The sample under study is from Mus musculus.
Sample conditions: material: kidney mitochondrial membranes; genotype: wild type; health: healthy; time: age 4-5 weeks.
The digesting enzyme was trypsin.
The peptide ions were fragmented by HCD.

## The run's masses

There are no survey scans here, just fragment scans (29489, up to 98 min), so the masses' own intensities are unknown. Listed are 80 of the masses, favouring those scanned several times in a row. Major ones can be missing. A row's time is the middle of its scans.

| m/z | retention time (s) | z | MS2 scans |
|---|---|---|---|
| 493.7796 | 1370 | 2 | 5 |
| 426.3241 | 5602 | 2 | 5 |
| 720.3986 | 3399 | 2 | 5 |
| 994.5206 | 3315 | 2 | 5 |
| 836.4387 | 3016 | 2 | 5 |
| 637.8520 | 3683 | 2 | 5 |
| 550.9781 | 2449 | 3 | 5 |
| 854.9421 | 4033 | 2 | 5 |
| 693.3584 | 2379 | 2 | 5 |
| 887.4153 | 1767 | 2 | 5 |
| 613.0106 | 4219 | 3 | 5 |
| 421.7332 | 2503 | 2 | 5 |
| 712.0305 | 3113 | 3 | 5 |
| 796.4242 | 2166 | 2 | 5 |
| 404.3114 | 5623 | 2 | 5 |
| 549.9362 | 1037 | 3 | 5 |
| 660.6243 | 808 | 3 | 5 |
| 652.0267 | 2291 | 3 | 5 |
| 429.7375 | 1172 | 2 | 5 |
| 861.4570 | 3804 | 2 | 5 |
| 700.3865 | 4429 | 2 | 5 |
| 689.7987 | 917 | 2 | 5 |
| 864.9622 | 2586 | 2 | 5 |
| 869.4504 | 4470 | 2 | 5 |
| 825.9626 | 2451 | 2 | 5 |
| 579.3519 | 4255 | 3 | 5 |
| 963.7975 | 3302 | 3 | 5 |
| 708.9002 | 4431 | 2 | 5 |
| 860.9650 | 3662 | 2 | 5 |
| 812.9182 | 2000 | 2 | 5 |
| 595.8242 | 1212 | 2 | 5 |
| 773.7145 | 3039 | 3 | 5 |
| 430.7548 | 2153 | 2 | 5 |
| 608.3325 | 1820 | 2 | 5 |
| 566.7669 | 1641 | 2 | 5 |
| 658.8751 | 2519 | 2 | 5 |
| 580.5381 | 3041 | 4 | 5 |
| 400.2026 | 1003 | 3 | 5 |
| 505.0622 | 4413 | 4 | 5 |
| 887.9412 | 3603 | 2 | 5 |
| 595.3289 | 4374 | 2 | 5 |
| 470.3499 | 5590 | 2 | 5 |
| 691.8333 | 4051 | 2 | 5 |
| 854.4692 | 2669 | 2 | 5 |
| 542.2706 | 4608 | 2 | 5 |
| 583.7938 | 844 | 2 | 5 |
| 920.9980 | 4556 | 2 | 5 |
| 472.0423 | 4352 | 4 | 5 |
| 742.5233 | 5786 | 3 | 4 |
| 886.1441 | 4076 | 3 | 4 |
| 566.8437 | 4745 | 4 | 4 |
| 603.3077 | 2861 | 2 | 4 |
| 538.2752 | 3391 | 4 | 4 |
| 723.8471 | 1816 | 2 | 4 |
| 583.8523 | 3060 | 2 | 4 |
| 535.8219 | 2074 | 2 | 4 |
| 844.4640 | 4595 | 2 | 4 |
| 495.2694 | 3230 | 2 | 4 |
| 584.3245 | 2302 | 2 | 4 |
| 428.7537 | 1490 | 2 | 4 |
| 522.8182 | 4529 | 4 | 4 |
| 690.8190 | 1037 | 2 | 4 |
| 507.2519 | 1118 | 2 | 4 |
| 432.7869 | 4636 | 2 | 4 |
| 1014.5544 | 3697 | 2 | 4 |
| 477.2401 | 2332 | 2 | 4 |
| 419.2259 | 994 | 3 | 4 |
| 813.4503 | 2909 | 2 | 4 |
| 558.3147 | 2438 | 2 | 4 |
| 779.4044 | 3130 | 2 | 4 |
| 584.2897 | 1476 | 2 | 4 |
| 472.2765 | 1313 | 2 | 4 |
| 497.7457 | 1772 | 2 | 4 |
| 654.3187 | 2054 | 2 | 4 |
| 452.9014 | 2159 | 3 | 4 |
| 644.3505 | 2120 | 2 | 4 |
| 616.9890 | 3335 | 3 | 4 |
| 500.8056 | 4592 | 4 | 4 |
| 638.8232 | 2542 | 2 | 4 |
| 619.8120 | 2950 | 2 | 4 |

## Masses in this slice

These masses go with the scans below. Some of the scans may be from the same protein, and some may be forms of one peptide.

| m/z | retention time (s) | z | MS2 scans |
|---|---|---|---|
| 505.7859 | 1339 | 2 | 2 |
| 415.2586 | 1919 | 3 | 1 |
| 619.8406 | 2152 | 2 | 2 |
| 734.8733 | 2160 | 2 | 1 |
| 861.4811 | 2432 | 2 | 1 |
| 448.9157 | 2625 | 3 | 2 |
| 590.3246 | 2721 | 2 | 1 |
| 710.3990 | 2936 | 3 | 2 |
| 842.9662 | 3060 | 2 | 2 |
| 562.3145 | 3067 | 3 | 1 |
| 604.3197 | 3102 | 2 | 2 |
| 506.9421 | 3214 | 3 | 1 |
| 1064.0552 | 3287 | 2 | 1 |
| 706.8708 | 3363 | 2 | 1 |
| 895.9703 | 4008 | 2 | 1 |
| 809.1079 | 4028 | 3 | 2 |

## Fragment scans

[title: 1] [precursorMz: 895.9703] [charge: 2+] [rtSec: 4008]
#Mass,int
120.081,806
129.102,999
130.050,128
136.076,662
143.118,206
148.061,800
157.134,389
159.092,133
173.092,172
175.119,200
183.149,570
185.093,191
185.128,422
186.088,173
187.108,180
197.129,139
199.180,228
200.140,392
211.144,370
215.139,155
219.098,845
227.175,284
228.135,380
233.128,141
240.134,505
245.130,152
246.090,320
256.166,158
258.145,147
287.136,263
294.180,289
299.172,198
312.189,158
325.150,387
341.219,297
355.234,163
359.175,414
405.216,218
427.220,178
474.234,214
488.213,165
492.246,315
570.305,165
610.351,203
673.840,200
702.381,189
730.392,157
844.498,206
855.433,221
First choice: EKFSPLTANLMNLLAE [confident, 99%]
Source protein: ATP synthase peripheral stalk subunit OSCP, mitochondrial (Atp5po, Q9DB20)
Annotated peaks: 148.061 is y1 +E | 219.098 is y2 +A | 258.145 is b2 +EK | 405.216 is b3 +F | 492.246 is b4 +S | 702.381 is b6 +PL | 673.840 is b12^2 | 730.392 is b13^2 +L | 130.050 is y1-18 | 240.134 is b2-18 | 474.234 is b4-18 | 287.136 is int TAN | 299.172 is int ANL | 341.219 is int NLL | 359.175 is int NLM | 120.081 is imm. F

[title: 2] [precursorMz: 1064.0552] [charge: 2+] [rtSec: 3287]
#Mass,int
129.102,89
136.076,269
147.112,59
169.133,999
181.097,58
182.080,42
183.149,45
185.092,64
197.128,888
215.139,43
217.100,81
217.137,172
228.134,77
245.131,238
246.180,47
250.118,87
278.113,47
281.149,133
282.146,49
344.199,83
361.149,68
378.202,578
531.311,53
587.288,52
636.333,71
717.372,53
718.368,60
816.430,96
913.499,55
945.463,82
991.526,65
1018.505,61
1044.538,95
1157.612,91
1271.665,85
First choice: MLVQDKTEVLNYTTIPVY [confident, 99%]
Source protein: NADH dehydrogenase [ubiquinone] 1 alpha subcomplex subunit 10, mitochondrial (Ndufa10, Q99LC3)
Annotated peaks: 182.080 is y1 +Y | 281.149 is y2 +V | 378.202 is y3 +P | 245.131 is b2 +ML | 344.199 is b3 +V | 587.288 is b5 +QD | 816.430 is b7 +KT | 945.463 is b8 +E | 1044.538 is b9 +V | 1157.612 is b10 +L | 1271.665 is b11 +N | 636.333 is b11^2 | 217.137 is a2 | 169.133 is int PV-28 | 197.128 is int PV | 215.139 is int TI | 228.134 is int VQ | 250.118 is int NY-28 | 278.113 is int NY | 136.076 is imm. Y

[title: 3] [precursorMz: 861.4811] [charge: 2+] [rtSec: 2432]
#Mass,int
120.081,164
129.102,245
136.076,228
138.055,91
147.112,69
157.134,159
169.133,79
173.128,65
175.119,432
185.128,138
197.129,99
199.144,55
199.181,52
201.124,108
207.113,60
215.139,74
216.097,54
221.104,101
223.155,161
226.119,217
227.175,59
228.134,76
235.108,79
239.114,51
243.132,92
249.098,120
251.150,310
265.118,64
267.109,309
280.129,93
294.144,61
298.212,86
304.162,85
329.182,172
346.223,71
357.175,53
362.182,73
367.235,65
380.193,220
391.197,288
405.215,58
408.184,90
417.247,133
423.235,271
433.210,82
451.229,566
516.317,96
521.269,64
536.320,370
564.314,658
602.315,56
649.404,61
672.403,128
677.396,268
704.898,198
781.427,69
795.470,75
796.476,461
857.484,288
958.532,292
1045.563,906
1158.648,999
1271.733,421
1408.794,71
First choice: ALEHLLSTGQGVVLER [confident, 99%]
Source protein: NADH dehydrogenase [ubiquinone] 1 alpha subcomplex subunit 10, mitochondrial (Ndufa10, Q99LC3)
Annotated peaks: 175.119 is y1 +R | 304.162 is y2 +E | 417.247 is y3 +L | 516.317 is y4 +V | 672.403 is y6 +GV | 857.484 is y8 +GQ | 958.532 is y9 +T | 1045.563 is y10 +S | 1158.648 is y11 +L | 1271.733 is y12 +L | 1408.794 is y13 +H | 704.898 is y13^2 | 185.128 is b2 +AL | 451.229 is b4 +EH | 564.314 is b5 +L | 677.396 is b6 +L | 157.134 is a2 | 423.235 is a4 | 536.320 is a5 | 649.404 is a6 | 173.128 is int LS-28 | 199.144 is int VV | 199.181 is int LL-28 | 201.124 is int LS | 215.139 is int LE-28 | 223.155 is int HL-28 | 227.175 is int LL | 239.114 is int EH-28 | 243.132 is int LE | 249.098 is int EH-18 | 251.150 is int HL | 267.109 is int EH | 362.182 is int LEH-18 | 380.193 is int LEH

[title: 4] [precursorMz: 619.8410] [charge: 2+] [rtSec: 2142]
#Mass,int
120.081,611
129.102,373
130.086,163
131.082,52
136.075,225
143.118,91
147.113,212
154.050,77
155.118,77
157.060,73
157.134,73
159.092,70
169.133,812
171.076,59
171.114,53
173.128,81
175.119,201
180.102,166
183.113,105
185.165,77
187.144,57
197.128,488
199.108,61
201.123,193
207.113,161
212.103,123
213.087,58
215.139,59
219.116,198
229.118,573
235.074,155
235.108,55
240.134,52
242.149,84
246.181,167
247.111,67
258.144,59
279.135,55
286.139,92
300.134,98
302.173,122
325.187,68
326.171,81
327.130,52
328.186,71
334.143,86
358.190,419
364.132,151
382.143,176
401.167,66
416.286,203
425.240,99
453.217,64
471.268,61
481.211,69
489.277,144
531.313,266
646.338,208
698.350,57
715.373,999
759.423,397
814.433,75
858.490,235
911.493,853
First choice: IDVPVPEVQSR [confident, 99%]
Source protein: NADH dehydrogenase [ubiquinone] 1 alpha subcomplex subunit 10, mitochondrial (Ndufa10, Q99LC3)
Annotated peaks: 175.119 is y1 +R | 489.277 is y4 +VQS | 715.373 is y6 +PE | 358.190 is y6^2 | 814.433 is y7 +V | 911.493 is y8 +P | 229.118 is b2 +ID | 328.186 is b3 +V | 425.240 is b4 +P | 471.268 is y4-18 | 698.350 is y6-17 | 201.123 is a2 | 326.171 is int VPE

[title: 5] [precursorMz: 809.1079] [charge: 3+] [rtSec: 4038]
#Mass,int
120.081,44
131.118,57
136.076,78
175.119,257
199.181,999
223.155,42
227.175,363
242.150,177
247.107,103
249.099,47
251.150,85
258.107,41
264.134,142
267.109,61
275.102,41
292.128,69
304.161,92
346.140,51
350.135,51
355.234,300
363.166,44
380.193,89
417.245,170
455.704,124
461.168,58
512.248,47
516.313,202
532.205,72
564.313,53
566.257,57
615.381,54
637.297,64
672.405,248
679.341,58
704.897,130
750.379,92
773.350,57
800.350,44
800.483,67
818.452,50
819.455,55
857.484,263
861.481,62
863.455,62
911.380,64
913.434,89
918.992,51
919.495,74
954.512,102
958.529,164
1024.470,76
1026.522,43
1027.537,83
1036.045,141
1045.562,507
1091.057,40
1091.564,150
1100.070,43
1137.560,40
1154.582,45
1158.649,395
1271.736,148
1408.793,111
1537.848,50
Against scan 3, the neutral mass is about 703.35 Da heavier. Recurring here: that scan's y6, y8, y9, y10, y11, y12, y13 and y13^2. Moved by the same mass: scan 3's b4 to 1154.582 (b10 here).
First choice: LLQYADALEHLLSTGQGVVLER [confident, 99%]
Source protein: NADH dehydrogenase [ubiquinone] 1 alpha subcomplex subunit 10, mitochondrial (Ndufa10, Q99LC3)
Annotated peaks: 175.119 is y1 +R | 304.161 is y2 +E | 417.245 is y3 +L | 516.313 is y4 +V | 615.381 is y5 +V | 672.405 is y6 +G | 857.484 is y8 +GQ | 958.529 is y9 +T | 1045.562 is y10 +S | 1158.649 is y11 +L | 1271.736 is y12 +L | 1408.793 is y13 +H | 704.897 is y13^2 | 1537.848 is y14 +E | 861.481 is y16^2 +AL | 918.992 is y17^2 +D | 954.512 is y18^2 +A | 1036.045 is y19^2 +Y | 1100.070 is y20^2 +Q | 227.175 is b2 +LL | 355.234 is b3 +Q | 1154.582 is b10 | 1091.564 is y20-17^2 | 1137.560 is b10-17 | 199.181 is a2 | 223.155 is int HL-28 | 242.150 is int LQ | 249.099 is int EH-18 | 251.150 is int HL | 258.107 is int ADA | 264.134 is int QY-28 | 267.109 is int EH | 292.128 is int QY | 350.135 is int YAD | 363.166 is int QYA | 380.193 is int LEH | 136.076 is imm. Y | 919.495 is y17^2 iso1

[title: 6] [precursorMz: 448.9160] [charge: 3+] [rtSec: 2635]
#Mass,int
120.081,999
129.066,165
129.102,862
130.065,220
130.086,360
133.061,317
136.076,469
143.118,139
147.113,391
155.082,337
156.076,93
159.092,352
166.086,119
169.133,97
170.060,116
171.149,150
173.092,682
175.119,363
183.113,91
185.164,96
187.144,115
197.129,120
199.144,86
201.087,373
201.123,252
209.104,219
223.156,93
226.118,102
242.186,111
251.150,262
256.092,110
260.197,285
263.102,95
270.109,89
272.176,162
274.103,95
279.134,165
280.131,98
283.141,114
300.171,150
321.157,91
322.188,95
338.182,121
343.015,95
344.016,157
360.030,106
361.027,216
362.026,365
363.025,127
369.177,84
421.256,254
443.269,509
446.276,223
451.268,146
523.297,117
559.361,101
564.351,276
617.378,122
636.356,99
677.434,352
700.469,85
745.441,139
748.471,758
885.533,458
First choice: AEVGDKWIWLK [confident, 99%]
Source protein: NADH dehydrogenase [ubiquinone] 1 alpha subcomplex subunit 10, mitochondrial (Ndufa10, Q99LC3)
Annotated peaks: 147.113 is y1 +K | 260.197 is y2 +L | 446.276 is y3 +W | 559.361 is y4 +I | 745.441 is y5 +W | 523.297 is y8^2 +GDK | 201.087 is b2 +AE | 129.102 is y1-18 | 130.086 is y1-17 | 242.186 is y2-18 | 173.092 is a2 | 159.092 is imm. W

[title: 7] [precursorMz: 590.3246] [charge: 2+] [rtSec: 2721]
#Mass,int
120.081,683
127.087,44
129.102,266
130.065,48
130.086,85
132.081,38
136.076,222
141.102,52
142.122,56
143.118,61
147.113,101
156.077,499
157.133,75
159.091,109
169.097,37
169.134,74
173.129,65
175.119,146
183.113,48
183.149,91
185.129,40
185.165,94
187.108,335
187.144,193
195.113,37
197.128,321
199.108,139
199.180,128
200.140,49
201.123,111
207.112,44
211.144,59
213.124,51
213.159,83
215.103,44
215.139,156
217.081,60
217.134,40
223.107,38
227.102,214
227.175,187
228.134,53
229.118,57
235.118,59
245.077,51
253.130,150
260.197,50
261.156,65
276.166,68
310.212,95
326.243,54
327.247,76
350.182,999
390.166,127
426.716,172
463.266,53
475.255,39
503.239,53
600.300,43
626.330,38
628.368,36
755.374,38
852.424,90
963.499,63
First choice: LTLPEYLPPH [confident, 99%]
Source protein: NADH dehydrogenase [ubiquinone] 1 alpha subcomplex subunit 10, mitochondrial (Ndufa10, Q99LC3)
Annotated peaks: 156.077 is y1 +H | 253.130 is y2 +P | 350.182 is y3 +P | 463.266 is y4 +L | 626.330 is y5 +Y | 755.374 is y6 +E | 852.424 is y7 +P | 426.716 is y7^2 | 215.139 is b2 +LT | 235.118 is y2-18 | 197.128 is b2-18 | 310.212 is b3-18 | 187.144 is a2 | 390.166 is int PEY | 600.300 is int PEYLP | 136.076 is imm. Y

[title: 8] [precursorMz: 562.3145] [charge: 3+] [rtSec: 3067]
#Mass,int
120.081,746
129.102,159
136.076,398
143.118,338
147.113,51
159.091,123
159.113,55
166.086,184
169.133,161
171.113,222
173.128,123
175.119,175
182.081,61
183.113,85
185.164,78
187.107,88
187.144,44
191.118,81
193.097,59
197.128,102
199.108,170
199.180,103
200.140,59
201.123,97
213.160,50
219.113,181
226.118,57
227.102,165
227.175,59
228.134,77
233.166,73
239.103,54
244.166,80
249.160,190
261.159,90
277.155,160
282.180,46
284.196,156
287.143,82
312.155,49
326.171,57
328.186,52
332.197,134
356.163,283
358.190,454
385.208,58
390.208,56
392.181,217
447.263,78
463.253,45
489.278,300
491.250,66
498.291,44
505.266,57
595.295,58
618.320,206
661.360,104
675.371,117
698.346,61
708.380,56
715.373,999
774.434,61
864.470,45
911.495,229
Against scan 4, the neutral mass is about 446.25 Da heavier. Shared peaks include scan 4's y1, y4, y6, y6^2 and y8. Shifted by that mass: that scan's b2 to 675.371 (b6 here), b3 to 774.434 (b7 here).
First choice: AVIYIDVPVPEVQSR [confident, 99%]
Source protein: NADH dehydrogenase [ubiquinone] 1 alpha subcomplex subunit 10, mitochondrial (Ndufa10, Q99LC3)
Annotated peaks: 175.119 is y1 +R | 390.208 is y3 +QS | 489.278 is y4 +V | 618.320 is y5 +E | 715.373 is y6 +P | 358.190 is y6^2 | 911.495 is y8 +PV | 171.113 is b2 +AV | 284.196 is b3 +I | 447.263 is b4 +Y | 675.371 is b6 +ID | 774.434 is b7 +V | 698.346 is y6-17 | 143.118 is a2 | 169.133 is int VP-28 | 185.164 is int VI-28 | 197.128 is int VP | 199.108 is int PE-28 | 200.140 is int VQ-28 | 213.160 is int VI | 227.102 is int PE | 228.134 is int VQ | 249.160 is int IY-28 | 277.155 is int IY | 312.155 is int DVP | 326.171 is int VPE | 328.186 is int IDV | 392.181 is int YID | 491.250 is int YIDV | 505.266 is int IYID | 136.076 is imm. Y

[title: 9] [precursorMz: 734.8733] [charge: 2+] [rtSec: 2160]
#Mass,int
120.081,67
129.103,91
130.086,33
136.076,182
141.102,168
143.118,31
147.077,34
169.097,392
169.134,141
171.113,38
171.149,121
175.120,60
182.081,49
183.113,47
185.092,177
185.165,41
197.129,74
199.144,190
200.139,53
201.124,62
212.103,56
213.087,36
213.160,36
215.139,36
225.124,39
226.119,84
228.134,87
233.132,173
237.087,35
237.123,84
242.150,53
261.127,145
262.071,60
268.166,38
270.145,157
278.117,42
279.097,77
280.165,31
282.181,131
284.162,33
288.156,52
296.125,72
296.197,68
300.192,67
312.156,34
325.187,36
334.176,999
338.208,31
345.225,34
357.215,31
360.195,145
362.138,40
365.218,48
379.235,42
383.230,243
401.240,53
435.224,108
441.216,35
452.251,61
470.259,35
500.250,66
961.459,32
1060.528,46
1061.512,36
First choice: M(ox)LVQDKTEVLNY [leaning, 70%] or other [doubtful, 30%]
Source protein: NADH dehydrogenase [ubiquinone] 1 alpha subcomplex subunit 10, mitochondrial (Ndufa10, Q99LC3), if the peptide is right
Annotated peaks: 182.081 is y1 +Y | 296.125 is y2 +N | 261.127 is b2 +M(ox)L | 360.195 is b3 +V | 961.459 is b8 | 1060.528 is b9 +V | 279.097 is y2-17 | 197.129 is b2-64 | 296.197 is b3-64 | 233.132 is a2 | 136.076 is imm. Y

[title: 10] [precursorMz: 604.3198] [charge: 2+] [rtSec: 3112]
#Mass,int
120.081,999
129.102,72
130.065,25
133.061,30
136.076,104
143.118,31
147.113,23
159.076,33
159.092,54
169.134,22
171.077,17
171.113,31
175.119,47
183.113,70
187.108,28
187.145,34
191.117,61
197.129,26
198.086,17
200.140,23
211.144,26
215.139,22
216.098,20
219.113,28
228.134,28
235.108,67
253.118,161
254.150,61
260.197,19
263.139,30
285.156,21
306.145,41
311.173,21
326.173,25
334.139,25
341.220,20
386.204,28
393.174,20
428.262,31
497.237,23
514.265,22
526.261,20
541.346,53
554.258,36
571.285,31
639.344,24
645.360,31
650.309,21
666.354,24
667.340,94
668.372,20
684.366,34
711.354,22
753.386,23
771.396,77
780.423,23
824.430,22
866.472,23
First choice: LGNTQGIISAFS [confident, 99%]
Source protein: ATP synthase peripheral stalk subunit OSCP, mitochondrial (Atp5po, Q9DB20)
Annotated peaks: 253.118 is y2 +FS | 171.113 is b2 +LG | 285.156 is b3 +N | 386.204 is b4 +T | 514.265 is b5 +Q | 571.285 is b6 +G | 684.366 is b7 +I | 235.108 is y2-18 | 306.145 is y3-18 | 393.174 is y4-18 | 497.237 is b5-17 | 554.258 is b6-17 | 666.354 is b7-18 | 667.340 is b7-17 | 780.423 is b8-17 | 866.472 is b9-18 | 143.118 is a2 | 159.076 is int SA | 191.117 is int AF-28 | 198.086 is int NT-18 | 216.098 is int NT | 219.113 is int AF | 120.081 is imm. F

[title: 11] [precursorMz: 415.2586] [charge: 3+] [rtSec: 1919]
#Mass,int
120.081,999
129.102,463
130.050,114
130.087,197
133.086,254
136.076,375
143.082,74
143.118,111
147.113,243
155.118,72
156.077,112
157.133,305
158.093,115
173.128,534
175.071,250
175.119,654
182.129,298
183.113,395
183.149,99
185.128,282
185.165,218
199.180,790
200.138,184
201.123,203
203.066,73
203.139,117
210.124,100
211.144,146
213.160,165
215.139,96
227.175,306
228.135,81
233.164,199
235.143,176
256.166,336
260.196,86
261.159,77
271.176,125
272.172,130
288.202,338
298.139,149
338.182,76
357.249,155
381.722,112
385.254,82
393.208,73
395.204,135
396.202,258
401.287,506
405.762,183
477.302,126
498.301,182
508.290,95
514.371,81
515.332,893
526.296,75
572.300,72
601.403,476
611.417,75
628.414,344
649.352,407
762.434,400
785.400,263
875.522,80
First choice: LLAAILGDKTTK [confident, 99%]
Source protein: NADH dehydrogenase [ubiquinone] 1 alpha subcomplex subunit 10, mitochondrial (Ndufa10, Q99LC3)
Annotated peaks: 147.113 is y1 +K | 477.302 is y4 +KTT | 649.352 is y6 +GD | 762.434 is y7 +L | 381.722 is y7^2 | 875.522 is y8 +I | 227.175 is b2 +LL | 129.102 is y1-18 | 130.087 is y1-17 | 199.180 is a2

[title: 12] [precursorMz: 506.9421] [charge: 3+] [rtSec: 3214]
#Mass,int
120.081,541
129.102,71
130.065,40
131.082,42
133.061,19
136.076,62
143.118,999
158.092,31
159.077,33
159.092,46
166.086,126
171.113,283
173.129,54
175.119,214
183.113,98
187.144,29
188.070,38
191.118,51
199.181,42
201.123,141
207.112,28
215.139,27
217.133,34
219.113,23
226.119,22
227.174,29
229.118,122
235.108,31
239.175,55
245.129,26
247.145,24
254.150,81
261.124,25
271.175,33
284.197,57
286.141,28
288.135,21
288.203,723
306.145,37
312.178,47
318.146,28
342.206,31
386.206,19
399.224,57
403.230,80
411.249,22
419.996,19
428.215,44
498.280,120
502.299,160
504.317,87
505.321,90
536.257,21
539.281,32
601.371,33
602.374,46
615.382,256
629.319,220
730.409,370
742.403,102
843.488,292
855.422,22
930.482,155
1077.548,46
First choice: GIISAFSTIMSVHR [confident, 99%]
Source protein: ATP synthase peripheral stalk subunit OSCP, mitochondrial (Atp5po, Q9DB20)
Annotated peaks: 175.119 is y1 +R | 312.178 is y2 +H | 411.249 is y3 +V | 498.280 is y4 +S | 629.319 is y5 +M | 742.403 is y6 +I | 930.482 is y8 +ST | 1077.548 is y9 +F | 539.281 is y9^2 | 171.113 is b2 +GI | 284.197 is b3 +I | 158.092 is y1-17 | 143.118 is a2 | 131.082 is int SA-28 | 159.077 is int SA | 173.129 is int IS-28 | 183.113 is int IS-18 | 187.144 is int TI-28 | 191.118 is int AF-28 | 199.181 is int II-28 | 201.123 is int IS | 207.112 is int FS-28 | 215.139 is int TI | 219.113 is int AF | 227.174 is int II | 235.108 is int FS | 288.135 is int SAF-18 | 306.145 is int SAF | 318.146 is int MSV | 120.081 is imm. F

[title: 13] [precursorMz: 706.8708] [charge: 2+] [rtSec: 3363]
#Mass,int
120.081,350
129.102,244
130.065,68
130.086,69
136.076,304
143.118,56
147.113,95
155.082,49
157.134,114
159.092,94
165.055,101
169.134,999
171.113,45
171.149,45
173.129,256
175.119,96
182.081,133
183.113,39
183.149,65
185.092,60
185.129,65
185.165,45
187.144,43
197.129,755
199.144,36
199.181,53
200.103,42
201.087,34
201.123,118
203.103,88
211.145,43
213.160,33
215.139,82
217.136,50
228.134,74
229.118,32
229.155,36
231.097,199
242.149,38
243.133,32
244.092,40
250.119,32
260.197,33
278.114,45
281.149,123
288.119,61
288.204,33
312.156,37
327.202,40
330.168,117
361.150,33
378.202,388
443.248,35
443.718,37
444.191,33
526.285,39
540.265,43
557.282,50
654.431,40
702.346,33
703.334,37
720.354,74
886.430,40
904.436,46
Against scan 2, this peptide measures about 714.37 Da lighter. Shared peaks include that scan's y1, y2 and y3. Shifted by that mass: that scan's b8 to 231.097 (b2 here), b9 to 330.168 (b3 here), b10 to 443.248 (b4 here).
First choice: TEVLNYTTIPVY [confident, 99%]
Source protein: NADH dehydrogenase [ubiquinone] 1 alpha subcomplex subunit 10, mitochondrial (Ndufa10, Q99LC3)
Annotated peaks: 182.081 is y1 +Y | 281.149 is y2 +V | 378.202 is y3 +P | 231.097 is b2 +TE | 330.168 is b3 +V | 443.248 is b4 +L | 720.354 is b6 +NY | 312.156 is b3-18 | 540.265 is b5-17 | 702.346 is b6-18 | 703.334 is b6-17 | 904.436 is b8-18 | 203.103 is a2 | 327.202 is int VLN | 136.076 is imm. Y

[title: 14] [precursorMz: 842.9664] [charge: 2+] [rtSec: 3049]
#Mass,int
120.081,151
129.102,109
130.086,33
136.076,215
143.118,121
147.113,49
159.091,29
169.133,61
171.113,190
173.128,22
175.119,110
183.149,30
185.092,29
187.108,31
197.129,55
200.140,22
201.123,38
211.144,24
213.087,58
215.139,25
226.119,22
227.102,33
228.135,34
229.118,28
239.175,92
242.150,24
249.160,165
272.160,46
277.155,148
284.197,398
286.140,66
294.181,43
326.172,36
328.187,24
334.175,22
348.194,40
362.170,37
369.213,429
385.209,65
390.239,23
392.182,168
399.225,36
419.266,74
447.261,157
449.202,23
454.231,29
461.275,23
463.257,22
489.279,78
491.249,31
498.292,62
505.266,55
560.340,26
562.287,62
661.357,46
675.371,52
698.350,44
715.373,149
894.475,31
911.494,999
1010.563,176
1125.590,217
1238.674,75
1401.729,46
The same neutral mass as scan 8, at another charge and at about the same time. Shared peaks include scan 8's b2, b3, b4, b6, y1, y4, y6 and y8.
First choice: AVIYIDVPVPEVQSR [confident, 99%]
Source protein: NADH dehydrogenase [ubiquinone] 1 alpha subcomplex subunit 10, mitochondrial (Ndufa10, Q99LC3)
Annotated peaks: 175.119 is y1 +R | 489.279 is y4 +VQS | 715.373 is y6 +PE | 911.494 is y8 +PV | 1010.563 is y9 +V | 1125.590 is y10 +D | 1238.674 is y11 +I | 1401.729 is y12 +Y | 171.113 is b2 +AV | 284.197 is b3 +I | 447.261 is b4 +Y | 560.340 is b5 +I | 675.371 is b6 +D | 698.350 is y6-17 | 894.475 is y8-17 | 143.118 is a2 | 419.266 is a4 | 169.133 is int VP-28 | 197.129 is int VP | 200.140 is int VQ-28 | 201.123 is int ID-28 | 227.102 is int PE | 228.135 is int VQ | 229.118 is int ID | 249.160 is int IY-28 | 277.155 is int IY | 294.181 is int PVP | 326.172 is int VPE | 328.187 is int IDV | 390.239 is int IYI | 392.182 is int YID | 454.231 is int PEVQ | 491.249 is int YIDV | 505.266 is int IYID | 136.076 is imm. Y

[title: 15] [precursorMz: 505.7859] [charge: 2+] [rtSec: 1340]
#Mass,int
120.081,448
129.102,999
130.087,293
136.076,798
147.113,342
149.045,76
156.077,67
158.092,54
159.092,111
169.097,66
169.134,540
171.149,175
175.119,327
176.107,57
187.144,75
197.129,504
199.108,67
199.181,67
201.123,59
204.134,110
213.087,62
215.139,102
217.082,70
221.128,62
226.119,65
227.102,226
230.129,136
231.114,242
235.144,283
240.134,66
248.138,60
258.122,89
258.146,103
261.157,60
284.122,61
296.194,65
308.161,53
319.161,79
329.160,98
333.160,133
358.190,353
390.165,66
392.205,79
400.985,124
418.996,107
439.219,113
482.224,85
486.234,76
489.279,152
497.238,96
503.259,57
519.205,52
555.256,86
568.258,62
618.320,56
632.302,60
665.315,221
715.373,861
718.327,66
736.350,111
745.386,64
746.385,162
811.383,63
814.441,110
Against scan 4, the neutral mass is about 228.11 Da lighter. The peaks in common include scan 4's y1, y4, y6, y6^2 and y7. Shifted by that mass: scan 4's b4 to 197.129 (b2 here).
First choice: VPVPEVQSR [confident, 99%]
Source protein: NADH dehydrogenase [ubiquinone] 1 alpha subcomplex subunit 10, mitochondrial (Ndufa10, Q99LC3)
Annotated peaks: 175.119 is y1 +R | 489.279 is y4 +VQS | 618.320 is y5 +E | 715.373 is y6 +P | 358.190 is y6^2 | 814.441 is y7 +V | 197.129 is b2 +VP | 296.194 is b3 +V | 158.092 is y1-17 | 169.134 is a2

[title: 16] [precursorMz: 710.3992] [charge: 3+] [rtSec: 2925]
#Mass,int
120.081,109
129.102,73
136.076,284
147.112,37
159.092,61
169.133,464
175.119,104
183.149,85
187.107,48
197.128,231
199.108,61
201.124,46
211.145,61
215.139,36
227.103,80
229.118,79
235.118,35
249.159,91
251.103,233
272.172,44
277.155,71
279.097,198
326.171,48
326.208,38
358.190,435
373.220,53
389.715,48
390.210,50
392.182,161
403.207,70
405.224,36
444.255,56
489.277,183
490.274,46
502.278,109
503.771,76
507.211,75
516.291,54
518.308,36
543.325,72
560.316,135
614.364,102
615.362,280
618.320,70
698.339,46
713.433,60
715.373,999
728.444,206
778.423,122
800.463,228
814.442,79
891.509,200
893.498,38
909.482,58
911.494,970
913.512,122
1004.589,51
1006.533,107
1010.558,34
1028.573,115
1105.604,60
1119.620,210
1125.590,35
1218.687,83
Relative to scan 8, the neutral mass is about 444.25 Da heavier. Recurring here: scan 8's y1, y3, y4, y5, y6, y6^2 and y8. Moved by the same mass: scan 8's b2 to 615.362 (b6 here), b3 to 728.444 (b7 here), b4 to 891.509 (b8 here), b6 to 1119.620 (b10 here), b7 to 1218.687 (b11 here).
First choice: LPPHAVIYIDVPVPEVQSR [confident, 99%]
Source protein: NADH dehydrogenase [ubiquinone] 1 alpha subcomplex subunit 10, mitochondrial (Ndufa10, Q99LC3)
Annotated peaks: 175.119 is y1 +R | 390.210 is y3 +QS | 489.277 is y4 +V | 618.320 is y5 +E | 715.373 is y6 +P | 358.190 is y6^2 | 814.442 is y7 +V | 911.494 is y8 +P | 1010.558 is y9 +V | 1125.590 is y10 +D | 211.145 is b2 +LP | 516.291 is b5 +PHA | 615.362 is b6 +V | 728.444 is b7 +I | 891.509 is b8 +Y | 1004.589 is b9 +I | 1119.620 is b10 +D | 560.316 is b10^2 | 1218.687 is b11 +V | 183.149 is a2 | 169.133 is int VP-28 | 197.128 is int VP | 199.108 is int PE-28 | 201.124 is int ID-28 | 227.103 is int PE | 229.118 is int ID | 235.118 is int PH | 249.159 is int IY-28 | 277.155 is int IY | 326.171 is int VPE | 392.182 is int YID | 403.207 is int PPHA | 405.224 is int PHAV | 502.278 is int PPHAV | 518.308 is int PHAVI | 136.076 is imm. Y

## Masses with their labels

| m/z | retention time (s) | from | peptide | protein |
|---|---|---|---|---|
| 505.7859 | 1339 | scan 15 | VPVPEVQSR | Ndufa10 |
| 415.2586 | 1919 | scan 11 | LLAAILGDKTTK | Ndufa10 |
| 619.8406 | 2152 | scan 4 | IDVPVPEVQSR | Ndufa10 |
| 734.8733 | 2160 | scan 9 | M(ox)LVQDKTEVLNY (uncertain) | Ndufa10, if the peptide is right |
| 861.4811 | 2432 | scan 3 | ALEHLLSTGQGVVLER | Ndufa10 |
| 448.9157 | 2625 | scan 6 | AEVGDKWIWLK | Ndufa10 |
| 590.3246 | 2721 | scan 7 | LTLPEYLPPH | Ndufa10 |
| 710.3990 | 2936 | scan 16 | LPPHAVIYIDVPVPEVQSR | Ndufa10 |
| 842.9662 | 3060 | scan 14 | AVIYIDVPVPEVQSR | Ndufa10 |
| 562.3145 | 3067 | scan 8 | AVIYIDVPVPEVQSR | Ndufa10 |
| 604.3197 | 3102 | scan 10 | LGNTQGIISAFS | Atp5po |
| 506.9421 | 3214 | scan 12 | GIISAFSTIMSVHR | Atp5po |
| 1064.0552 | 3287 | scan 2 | MLVQDKTEVLNYTTIPVY | Ndufa10 |
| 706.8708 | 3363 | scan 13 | TEVLNYTTIPVY | Ndufa10 |
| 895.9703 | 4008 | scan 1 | EKFSPLTANLMNLLAE | Atp5po |
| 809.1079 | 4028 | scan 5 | LLQYADALEHLLSTGQGVVLER | Ndufa10 |

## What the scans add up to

- Scans 1, 10 and 12: 3 peptides of ATP synthase peripheral stalk subunit OSCP, mitochondrial (Atp5po, Q9DB20). These scans cover residues 99-114 and 118-136 of its 213 residues.
- Scans 2, 3, 4, 5, 6, 7, 8, 11, 13, 14, 15 and 16: 11 peptides of NADH dehydrogenase [ubiquinone] 1 alpha subcomplex subunit 10, mitochondrial (Ndufa10, Q99LC3). These scans cover residues 40-51, 140-161, 193-217, 296-313 and 345-355 of its 355 residues. Scan 9 may belong here too.